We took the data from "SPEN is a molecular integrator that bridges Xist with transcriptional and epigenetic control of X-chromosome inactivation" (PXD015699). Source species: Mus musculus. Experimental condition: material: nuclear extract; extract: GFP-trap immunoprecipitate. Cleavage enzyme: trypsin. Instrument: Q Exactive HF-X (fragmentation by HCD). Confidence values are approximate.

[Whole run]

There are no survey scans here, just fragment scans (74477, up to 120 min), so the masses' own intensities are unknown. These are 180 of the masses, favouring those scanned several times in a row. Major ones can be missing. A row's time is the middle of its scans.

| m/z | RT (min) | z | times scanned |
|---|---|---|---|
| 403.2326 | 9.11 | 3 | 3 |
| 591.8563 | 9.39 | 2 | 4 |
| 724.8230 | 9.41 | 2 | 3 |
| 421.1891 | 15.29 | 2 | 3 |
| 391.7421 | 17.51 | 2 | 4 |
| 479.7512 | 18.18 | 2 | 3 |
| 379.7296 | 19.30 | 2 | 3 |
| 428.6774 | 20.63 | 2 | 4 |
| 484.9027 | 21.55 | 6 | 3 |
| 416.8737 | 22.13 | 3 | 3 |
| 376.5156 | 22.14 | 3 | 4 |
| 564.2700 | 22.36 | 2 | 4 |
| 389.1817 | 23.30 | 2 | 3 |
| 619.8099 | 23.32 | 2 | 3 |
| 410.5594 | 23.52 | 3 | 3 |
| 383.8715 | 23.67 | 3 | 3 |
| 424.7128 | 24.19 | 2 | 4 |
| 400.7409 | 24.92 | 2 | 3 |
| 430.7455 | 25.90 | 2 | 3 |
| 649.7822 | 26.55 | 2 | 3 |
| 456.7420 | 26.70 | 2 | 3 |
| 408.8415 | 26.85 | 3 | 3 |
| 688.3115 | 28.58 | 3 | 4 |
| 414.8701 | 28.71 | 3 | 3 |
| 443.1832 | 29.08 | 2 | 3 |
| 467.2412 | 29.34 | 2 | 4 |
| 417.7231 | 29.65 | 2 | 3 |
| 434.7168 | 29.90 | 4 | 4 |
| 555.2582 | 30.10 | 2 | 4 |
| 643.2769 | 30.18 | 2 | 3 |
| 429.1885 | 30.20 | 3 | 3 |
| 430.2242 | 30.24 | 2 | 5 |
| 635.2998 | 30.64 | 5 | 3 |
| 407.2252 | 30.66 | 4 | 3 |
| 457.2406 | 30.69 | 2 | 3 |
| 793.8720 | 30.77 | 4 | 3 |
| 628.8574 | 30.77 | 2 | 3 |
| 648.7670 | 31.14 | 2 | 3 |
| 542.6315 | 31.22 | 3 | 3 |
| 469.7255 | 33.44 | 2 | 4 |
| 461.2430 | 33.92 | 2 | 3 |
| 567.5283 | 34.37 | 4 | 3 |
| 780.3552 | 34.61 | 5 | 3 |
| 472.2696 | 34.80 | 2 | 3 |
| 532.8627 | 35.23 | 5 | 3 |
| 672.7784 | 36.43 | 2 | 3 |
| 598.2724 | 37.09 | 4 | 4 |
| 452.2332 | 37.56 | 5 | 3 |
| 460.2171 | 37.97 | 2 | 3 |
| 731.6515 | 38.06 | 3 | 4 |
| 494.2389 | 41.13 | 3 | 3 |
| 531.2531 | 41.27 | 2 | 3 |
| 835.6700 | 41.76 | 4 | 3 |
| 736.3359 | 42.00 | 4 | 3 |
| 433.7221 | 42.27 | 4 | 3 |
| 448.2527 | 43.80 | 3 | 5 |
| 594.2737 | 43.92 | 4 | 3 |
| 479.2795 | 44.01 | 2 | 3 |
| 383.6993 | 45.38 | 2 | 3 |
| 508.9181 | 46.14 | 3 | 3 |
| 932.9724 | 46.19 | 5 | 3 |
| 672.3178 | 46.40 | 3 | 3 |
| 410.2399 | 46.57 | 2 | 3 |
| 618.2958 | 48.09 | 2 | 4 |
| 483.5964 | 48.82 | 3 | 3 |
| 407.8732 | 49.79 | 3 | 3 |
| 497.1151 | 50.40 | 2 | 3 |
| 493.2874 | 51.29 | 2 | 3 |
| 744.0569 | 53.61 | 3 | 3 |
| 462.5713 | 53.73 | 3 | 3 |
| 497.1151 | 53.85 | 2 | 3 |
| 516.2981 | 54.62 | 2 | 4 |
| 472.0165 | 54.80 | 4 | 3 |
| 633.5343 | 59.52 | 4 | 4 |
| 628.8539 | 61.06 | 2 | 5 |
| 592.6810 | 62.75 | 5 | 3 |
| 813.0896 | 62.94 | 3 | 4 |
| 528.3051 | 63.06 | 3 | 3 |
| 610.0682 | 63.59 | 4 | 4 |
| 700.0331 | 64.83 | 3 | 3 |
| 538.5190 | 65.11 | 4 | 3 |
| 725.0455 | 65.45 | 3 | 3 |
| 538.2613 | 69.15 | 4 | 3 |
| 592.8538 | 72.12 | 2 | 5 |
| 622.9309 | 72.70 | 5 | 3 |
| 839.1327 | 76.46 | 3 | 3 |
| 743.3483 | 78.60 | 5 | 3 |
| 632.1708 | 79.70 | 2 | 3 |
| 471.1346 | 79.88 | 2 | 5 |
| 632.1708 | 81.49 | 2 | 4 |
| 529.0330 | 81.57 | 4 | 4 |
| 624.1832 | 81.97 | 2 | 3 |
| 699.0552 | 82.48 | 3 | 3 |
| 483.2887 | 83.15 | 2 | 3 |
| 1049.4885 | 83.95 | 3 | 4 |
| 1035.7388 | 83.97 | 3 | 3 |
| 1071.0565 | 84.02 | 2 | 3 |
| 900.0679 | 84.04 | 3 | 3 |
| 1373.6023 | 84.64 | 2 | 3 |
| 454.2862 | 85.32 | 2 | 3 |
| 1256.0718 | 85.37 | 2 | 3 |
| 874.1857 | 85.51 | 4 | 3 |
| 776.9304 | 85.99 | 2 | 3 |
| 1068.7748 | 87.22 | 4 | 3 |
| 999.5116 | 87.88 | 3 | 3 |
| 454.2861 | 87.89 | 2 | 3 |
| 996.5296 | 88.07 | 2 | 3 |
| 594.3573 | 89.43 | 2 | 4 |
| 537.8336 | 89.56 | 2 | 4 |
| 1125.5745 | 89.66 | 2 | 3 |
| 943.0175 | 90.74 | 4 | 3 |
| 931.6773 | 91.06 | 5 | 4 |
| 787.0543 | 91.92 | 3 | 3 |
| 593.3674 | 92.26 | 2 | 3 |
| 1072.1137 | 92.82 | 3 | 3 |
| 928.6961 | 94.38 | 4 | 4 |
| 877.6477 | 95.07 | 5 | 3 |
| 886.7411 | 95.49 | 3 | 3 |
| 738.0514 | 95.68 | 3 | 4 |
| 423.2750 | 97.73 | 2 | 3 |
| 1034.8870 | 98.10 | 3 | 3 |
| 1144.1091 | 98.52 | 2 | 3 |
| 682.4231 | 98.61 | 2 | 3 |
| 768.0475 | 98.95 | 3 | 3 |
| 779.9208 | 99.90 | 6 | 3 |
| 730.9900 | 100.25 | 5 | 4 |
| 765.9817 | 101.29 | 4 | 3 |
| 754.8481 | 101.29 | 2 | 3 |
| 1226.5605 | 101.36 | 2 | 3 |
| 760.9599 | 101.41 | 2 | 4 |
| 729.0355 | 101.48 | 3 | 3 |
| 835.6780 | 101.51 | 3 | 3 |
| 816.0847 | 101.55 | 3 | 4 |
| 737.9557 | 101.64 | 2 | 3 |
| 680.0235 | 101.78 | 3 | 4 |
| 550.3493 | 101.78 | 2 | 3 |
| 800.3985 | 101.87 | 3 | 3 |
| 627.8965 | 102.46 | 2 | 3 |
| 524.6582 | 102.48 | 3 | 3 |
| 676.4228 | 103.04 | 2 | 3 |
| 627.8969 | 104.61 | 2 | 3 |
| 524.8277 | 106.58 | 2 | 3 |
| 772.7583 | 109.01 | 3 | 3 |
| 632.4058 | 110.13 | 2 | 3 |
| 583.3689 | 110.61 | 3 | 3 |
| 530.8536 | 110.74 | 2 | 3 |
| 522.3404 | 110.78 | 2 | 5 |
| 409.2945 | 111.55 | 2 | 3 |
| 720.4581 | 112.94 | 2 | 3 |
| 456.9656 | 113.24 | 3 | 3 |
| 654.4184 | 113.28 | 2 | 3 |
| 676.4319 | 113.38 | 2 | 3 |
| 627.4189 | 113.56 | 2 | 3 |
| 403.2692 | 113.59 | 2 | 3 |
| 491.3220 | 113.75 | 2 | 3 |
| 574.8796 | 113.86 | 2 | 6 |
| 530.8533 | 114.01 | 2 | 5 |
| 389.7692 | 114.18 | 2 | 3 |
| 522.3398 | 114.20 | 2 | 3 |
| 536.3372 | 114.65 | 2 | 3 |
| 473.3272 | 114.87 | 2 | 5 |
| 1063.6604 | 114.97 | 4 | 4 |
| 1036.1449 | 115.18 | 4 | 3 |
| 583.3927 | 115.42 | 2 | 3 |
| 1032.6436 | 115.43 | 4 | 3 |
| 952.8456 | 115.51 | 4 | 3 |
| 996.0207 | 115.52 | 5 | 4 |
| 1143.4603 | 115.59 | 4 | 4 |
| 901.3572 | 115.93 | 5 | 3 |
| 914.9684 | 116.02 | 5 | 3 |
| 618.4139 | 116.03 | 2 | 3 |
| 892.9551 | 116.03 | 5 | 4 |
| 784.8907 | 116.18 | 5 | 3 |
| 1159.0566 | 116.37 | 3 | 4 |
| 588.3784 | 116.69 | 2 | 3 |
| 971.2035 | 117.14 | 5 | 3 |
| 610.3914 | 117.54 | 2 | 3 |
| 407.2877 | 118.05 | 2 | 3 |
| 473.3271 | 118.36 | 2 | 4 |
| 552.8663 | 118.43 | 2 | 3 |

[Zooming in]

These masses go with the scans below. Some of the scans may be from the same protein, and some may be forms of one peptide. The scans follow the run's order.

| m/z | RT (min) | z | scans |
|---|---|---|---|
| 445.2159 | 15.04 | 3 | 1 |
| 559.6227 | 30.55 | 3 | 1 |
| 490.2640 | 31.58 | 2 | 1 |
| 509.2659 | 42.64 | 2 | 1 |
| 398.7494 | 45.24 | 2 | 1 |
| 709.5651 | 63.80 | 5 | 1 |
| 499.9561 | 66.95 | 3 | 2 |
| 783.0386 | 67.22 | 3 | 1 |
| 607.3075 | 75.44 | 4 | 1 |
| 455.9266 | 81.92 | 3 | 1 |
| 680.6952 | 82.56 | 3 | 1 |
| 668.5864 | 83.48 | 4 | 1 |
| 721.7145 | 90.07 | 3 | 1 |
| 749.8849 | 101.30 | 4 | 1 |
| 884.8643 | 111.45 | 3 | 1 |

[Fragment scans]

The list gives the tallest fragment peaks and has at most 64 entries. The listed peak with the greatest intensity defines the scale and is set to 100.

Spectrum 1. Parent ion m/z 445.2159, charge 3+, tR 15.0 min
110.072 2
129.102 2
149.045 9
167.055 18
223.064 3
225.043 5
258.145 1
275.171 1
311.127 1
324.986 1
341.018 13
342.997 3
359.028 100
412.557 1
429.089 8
Suggested sequence: no confident match

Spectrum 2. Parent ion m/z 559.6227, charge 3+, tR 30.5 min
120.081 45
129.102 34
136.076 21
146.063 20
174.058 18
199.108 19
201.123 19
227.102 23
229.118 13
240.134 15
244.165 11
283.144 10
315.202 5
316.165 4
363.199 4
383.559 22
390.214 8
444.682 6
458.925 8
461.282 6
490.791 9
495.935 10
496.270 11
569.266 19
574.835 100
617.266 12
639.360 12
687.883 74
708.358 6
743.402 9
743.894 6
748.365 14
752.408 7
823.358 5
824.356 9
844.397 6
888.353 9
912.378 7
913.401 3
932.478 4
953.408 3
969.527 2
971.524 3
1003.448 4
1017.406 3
Suggested sequence: (ac)-MEPEPAAQKQPRPR (good)
From: Neuroepithelial cell-transforming gene 1 protein (Net1, Q9Z206)
Fragment assignments:
574.84 y_10^2+
687.88 y_12^2+
146.06 a_1
174.06 b_1
240.13 int. PAA
639.36 y_11^2+
743.40 y_13-18^2+
490.79 y_8^2+
458.93 y_12^3+
752.41 y_13^2+
743.89 y_13-17^2+

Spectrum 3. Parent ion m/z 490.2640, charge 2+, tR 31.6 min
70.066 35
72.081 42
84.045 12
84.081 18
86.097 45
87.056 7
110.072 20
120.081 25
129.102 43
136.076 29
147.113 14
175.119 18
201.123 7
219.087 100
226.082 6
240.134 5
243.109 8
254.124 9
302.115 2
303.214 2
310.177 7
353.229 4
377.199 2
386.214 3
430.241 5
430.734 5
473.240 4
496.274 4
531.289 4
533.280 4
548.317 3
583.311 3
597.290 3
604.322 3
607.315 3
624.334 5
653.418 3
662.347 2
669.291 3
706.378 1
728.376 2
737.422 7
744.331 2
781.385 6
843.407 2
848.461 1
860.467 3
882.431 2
Suggested sequence: NQLQSVYK (firm)
From: Polycomb group RING finger protein 1 (Pcgf1, Q8R023)
Fragment assignments:
86.10 L/I immonium
129.10 y_1-18
72.08 V immonium
136.08 Y immonium
84.08 K-17 immonium
147.11 y_1
84.05 Q-17 immonium
243.11 b_2
87.06 a_1
737.42 y_6
310.18 y_2
226.08 b_2-17
624.33 y_5
496.27 y_4
607.32 y_5-17
848.46 y_7-17

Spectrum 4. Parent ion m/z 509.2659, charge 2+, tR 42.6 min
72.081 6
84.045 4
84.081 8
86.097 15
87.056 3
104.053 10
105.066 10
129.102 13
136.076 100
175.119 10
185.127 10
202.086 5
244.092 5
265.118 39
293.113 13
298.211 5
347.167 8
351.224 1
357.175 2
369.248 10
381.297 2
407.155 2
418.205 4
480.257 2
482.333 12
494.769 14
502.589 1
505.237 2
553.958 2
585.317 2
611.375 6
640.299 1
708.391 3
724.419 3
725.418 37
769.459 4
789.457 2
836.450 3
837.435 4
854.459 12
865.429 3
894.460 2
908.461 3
Suggested sequence: YENELALR(+10) (firm)
Fragment assignments:
136.08 Y immonium
265.12 a_2
725.42 y_6
86.10 L/I immonium
293.11 b_2
482.33 y_4
854.46 y_7
185.13 y_1
369.25 y_3
611.38 y_5
298.21 y_2
244.09 int. EN
84.05 E-18 immonium
837.44 y_7-17
708.39 y_6-17
836.45 y_7-18
87.06 N immonium
407.16 b_3
357.18 int. NEL

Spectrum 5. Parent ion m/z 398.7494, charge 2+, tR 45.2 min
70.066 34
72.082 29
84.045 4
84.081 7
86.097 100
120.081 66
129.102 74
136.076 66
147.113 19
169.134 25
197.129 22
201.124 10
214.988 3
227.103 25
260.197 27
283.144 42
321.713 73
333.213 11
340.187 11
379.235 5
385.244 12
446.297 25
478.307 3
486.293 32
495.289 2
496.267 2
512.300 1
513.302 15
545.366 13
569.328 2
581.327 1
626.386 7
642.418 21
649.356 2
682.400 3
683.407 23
Suggested sequence: LGLQSLR(+10) (good)
From: ADP-ribosylation factor 4 (Arf4, P61750)
Fragment assignments:
86.10 L/I immonium
683.41 y_6
513.30 y_4
385.24 y_3
626.39 y_5
84.05 Q-17 immonium
496.27 y_4-17
495.29 y_4-18

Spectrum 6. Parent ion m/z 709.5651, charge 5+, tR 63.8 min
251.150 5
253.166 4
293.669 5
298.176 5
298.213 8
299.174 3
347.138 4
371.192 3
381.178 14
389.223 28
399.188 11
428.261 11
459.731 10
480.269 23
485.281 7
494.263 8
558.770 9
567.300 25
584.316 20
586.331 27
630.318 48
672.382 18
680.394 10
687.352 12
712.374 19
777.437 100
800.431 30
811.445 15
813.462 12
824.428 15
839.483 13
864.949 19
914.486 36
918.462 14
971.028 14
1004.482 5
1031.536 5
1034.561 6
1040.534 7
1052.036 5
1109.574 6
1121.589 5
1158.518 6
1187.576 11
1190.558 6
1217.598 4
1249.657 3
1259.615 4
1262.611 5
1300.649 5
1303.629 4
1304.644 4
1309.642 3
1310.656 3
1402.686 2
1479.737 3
Suggested sequence: ESLSLPSHPLEHLGPALGGGGGGNTSSSGLPLSPAHR (tentative)
From: Regulation of nuclear pre-mRNA domain-containing protein 2 (Rprd2, Q6NXI6), if the peptide is right
Fragment assignments:
777.44 y_7
389.22 y_7^2+
567.30 y_5
480.27 y_4
712.37 y_14^2+
824.43 b_16-18^2+
399.19 b_4-18
680.39 y_6
494.26 y_15^3+
1034.56 y_10
298.18 int. SLP
1052.04 b_23-18^2+
1121.59 y_11
1310.66 b_12-18 isotope
1309.64 b_12-18
299.17 int. ALGG
1479.74 b_14-18

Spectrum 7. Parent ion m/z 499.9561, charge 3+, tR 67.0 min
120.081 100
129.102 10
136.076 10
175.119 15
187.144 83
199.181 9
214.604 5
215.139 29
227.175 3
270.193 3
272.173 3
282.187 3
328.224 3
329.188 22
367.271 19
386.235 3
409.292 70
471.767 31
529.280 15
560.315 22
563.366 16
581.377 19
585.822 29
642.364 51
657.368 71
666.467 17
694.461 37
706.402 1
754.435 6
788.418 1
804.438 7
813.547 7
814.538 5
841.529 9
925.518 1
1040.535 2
Suggested sequence: TLLLDGNPFRVPR (firm)
From: Leucine-rich repeat-containing protein 40 (Lrrc40, Q9CRC8)
Fragment assignments:
120.08 F immonium
187.14 a_2
642.36 y_11^2+
471.77 y_8^2+
215.14 b_2
585.82 y_10^2+
529.28 y_9^2+
175.12 y_1
199.18 int. LL-28
754.44 y_6-17
227.18 int. LL
328.22 b_3
272.17 y_2
386.24 y_6^2+
1040.54 y_9-17

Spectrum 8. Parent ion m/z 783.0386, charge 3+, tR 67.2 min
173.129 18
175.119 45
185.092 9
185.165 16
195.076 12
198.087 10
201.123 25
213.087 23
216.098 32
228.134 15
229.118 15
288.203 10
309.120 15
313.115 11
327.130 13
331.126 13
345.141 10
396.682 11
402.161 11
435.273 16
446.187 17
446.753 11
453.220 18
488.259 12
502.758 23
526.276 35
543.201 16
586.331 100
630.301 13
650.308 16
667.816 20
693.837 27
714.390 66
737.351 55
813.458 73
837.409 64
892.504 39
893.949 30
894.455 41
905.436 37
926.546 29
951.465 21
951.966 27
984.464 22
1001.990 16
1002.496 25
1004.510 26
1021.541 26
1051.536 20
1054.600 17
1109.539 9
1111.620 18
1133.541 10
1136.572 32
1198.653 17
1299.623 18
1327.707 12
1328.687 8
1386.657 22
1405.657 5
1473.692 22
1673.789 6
Suggested sequence: (ac)-STNTDLSLSSYDEGQGSKFIR (firm)
From: HIG1 domain family member 1A, mitochondrial (Higd1a, Q9JLR9)
Fragment assignments:
837.41 y_15^2+
737.35 y_13^2+
175.12 y_1
894.46 y_16^2+ isotope
892.50 y_8
216.10 int. TN
1136.57 y_10
893.95 y_16^2+
951.97 y_17^2+ isotope
693.84 y_12^2+
1021.54 y_9
1004.51 y_9-17
201.12 int. LS
1002.50 y_18^2+ isotope
213.09 b_2-18
502.76 y_9-17^2+
1473.69 y_13
1386.66 y_12
951.47 y_17^2+
173.13 int. LS-28
1299.62 y_11
446.19 b_4
435.27 y_3
650.31 y_11^2+
543.20 b_5-18
1001.99 y_18^2+
229.12 int. DL
327.13 b_3-18
331.13 int. NTD
313.12 int. NTD-18
446.75 y_8^2+
345.14 b_3
198.09 int. TN-18
288.20 y_2
1109.54 y_20^2+
1673.79 y_15

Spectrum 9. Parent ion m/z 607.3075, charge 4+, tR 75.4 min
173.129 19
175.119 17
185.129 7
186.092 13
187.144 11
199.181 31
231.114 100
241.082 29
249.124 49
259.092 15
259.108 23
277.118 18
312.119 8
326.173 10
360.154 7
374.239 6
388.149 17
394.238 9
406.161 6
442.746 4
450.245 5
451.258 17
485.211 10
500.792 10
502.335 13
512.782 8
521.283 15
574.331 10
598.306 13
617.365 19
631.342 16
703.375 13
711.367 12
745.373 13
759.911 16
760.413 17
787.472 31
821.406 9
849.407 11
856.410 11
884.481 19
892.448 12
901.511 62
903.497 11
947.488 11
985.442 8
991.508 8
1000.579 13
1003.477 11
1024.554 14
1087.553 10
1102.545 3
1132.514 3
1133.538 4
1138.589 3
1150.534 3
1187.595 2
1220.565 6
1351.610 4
Suggested sequence: EFEEASSKLEEFVNGLDKQVK (firm)
From: Regulation of nuclear pre-mRNA domain-containing protein 2 (Rprd2, Q6NXI6)
Fragment assignments:
901.51 y_8
249.12 a_2
787.47 y_7
241.08 int. EE-18
259.11 b_2-18
884.48 y_8-17
617.37 y_5
277.12 b_2
388.15 b_3-18
760.41 y_13^2+ isotope
451.26 y_8^2+
631.34 y_17^3+
759.91 y_13^2+
259.09 int. EE
502.34 y_4
703.38 y_12^2+
1000.58 y_9
1003.48 b_9-18
500.79 y_9^2+
574.33 y_10^2+
394.24 y_7^2+
374.24 y_3
406.16 b_3
442.75 y_8-17^2+
1150.53 b_10
1132.51 b_10-18

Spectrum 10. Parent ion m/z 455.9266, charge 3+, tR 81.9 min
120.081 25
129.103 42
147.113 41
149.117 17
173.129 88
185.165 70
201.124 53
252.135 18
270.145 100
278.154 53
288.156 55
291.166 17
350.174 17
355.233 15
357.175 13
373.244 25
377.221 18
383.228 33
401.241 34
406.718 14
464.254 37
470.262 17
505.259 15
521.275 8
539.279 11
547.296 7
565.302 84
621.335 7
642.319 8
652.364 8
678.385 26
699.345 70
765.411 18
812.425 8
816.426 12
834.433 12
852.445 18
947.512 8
Suggested sequence: ISSILSSLTSVMK (firm)
From: Regulation of nuclear pre-mRNA domain-containing protein 2 (Rprd2, Q6NXI6)
Fragment assignments:
270.15 b_3-18
173.13 a_2
565.30 y_5
288.16 b_3
201.12 b_2
278.15 y_2
129.10 y_1-18
147.11 y_1
464.25 y_4
401.24 b_4
383.23 b_4-18
678.39 y_6
373.24 a_4
765.41 y_7
852.45 y_8
377.22 y_3
834.43 y_8-18
547.30 y_5-18

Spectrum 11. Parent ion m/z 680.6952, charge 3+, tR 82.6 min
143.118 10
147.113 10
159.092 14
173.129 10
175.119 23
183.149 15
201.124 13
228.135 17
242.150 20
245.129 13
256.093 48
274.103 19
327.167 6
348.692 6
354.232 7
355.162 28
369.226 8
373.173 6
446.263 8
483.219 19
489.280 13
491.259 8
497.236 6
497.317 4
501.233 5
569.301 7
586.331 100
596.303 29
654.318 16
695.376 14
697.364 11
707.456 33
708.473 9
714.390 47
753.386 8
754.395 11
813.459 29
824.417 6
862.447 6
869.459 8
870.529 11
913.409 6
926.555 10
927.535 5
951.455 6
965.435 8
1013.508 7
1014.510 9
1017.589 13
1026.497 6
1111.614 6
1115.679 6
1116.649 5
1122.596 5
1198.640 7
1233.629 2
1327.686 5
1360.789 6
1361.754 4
Suggested sequence: not identified

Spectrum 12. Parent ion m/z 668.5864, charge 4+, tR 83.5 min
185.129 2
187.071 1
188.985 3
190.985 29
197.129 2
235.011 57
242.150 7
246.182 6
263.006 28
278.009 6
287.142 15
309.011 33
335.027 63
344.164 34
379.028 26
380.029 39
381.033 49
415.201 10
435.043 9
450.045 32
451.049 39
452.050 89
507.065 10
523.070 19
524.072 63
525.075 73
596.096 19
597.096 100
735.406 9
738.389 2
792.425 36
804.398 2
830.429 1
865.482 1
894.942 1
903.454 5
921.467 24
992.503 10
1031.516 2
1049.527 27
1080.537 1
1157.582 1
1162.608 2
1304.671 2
Suggested sequence: NGPSLTEALENAGIFYEAQYKEVK (good)
From: Regulation of nuclear pre-mRNA domain-containing protein 2 (Rprd2, Q6NXI6)
Fragment assignments:
246.18 y_2
1304.67 y_10
894.94 y_15^2+
1157.58 y_9
865.48 y_7
830.43 y_14^2+

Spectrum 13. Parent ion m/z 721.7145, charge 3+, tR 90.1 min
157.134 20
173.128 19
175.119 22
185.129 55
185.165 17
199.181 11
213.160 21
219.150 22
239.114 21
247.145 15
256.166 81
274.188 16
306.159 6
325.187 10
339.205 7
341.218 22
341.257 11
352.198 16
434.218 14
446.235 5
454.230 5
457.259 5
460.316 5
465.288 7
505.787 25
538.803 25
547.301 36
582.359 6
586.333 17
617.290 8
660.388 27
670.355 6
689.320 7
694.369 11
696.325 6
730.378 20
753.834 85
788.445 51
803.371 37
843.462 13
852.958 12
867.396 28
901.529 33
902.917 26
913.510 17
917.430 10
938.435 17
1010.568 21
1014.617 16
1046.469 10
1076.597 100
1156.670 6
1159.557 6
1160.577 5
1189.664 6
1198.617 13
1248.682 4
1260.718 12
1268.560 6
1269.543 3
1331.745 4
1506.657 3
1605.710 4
Suggested sequence: QPIPVQELVLEDLQDGDVR (good)
From: Neuroepithelial cell-transforming gene 1 protein (Net1, Q9Z206)
Fragment assignments:
175.12 y_1
274.19 y_2
917.43 y_8
1046.47 y_9
339.21 b_3
689.32 y_6
1159.56 y_10
446.24 y_4

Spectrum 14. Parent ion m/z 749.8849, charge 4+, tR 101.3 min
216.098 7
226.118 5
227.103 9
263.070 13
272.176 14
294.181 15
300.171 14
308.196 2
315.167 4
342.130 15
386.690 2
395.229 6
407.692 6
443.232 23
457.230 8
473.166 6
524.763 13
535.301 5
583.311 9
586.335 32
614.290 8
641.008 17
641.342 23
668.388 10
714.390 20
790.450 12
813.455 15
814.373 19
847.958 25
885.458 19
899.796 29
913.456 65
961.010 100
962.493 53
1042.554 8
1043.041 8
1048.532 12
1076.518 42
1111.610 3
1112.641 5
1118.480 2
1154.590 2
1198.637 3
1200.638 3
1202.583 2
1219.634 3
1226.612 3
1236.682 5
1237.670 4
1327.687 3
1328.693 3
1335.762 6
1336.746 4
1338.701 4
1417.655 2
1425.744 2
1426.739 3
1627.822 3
Suggested sequence: IWEDRNVYPEDMIVALREALSTTFK (good)
From: a variant or close relative of Regulation of nuclear pre-mRNA domain-containing protein 2 (Rprd2, Q6NXI6)
Fragment assignments:
961.01 y_17^2+
913.46 b_7
1076.52 b_8
899.80 y_23^3+
847.96 y_15^2+
641.34 y_17^3+ isotope
885.46 a_7
814.37 b_6
641.01 y_17^3+
294.18 y_2
342.13 int. PED
300.17 b_2
272.18 a_2
790.45 y_14^2+
668.39 y_12^2+
583.31 y_5
227.10 int. PE
457.23 b_7^2+
1042.55 y_18^2+
1335.76 y_12
395.23 y_3
407.69 b_6^2+
1236.68 y_11
1417.66 b_11

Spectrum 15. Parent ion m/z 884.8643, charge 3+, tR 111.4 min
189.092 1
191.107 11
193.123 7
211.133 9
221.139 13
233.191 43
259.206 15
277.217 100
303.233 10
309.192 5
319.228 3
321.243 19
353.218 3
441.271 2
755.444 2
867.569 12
Suggested sequence: no peptide assigned

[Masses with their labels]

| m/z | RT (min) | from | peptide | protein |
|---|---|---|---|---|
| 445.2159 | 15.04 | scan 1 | not assigned | - |
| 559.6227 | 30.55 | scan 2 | (ac)-MEPEPAAQKQPRPR | Net1 |
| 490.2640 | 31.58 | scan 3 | NQLQSVYK | Pcgf1 |
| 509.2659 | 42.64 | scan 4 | YENELALR(+10) | - |
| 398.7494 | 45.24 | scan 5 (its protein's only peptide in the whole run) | LGLQSLR(+10) | Arf4 (rests on one peptide) |
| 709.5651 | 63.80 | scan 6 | ESLSLPSHPLEHLGPALGGGGGGNTSSSGLPLSPAHR (uncertain) | Rprd2, if the peptide is right |
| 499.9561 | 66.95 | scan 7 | TLLLDGNPFRVPR | Lrrc40 |
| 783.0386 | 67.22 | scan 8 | (ac)-STNTDLSLSSYDEGQGSKFIR | Higd1a |
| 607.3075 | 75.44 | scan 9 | EFEEASSKLEEFVNGLDKQVK | Rprd2 |
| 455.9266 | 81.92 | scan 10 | ISSILSSLTSVMK | Rprd2 |
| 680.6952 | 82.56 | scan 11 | not assigned | - |
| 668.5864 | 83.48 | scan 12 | NGPSLTEALENAGIFYEAQYKEVK | Rprd2 |
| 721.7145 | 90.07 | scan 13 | QPIPVQELVLEDLQDGDVR | Net1 |
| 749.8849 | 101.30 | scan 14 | IWEDRNVYPEDMIVALREALSTTFK | a variant or close relative of Rprd2 |
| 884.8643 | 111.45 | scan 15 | not assigned | - |

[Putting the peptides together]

- Scans 2 and 13: 2 peptides of Neuroepithelial cell-transforming gene 1 protein (Net1, Q9Z206). These scans cover residues 1-14 and 429-447 of its 595 residues.
- Scans 9, 10, 12 and 14: 4 peptides of Regulation of nuclear pre-mRNA domain-containing protein 2 (Rprd2, Q6NXI6) or of its close relatives. Scan 6 may belong here too.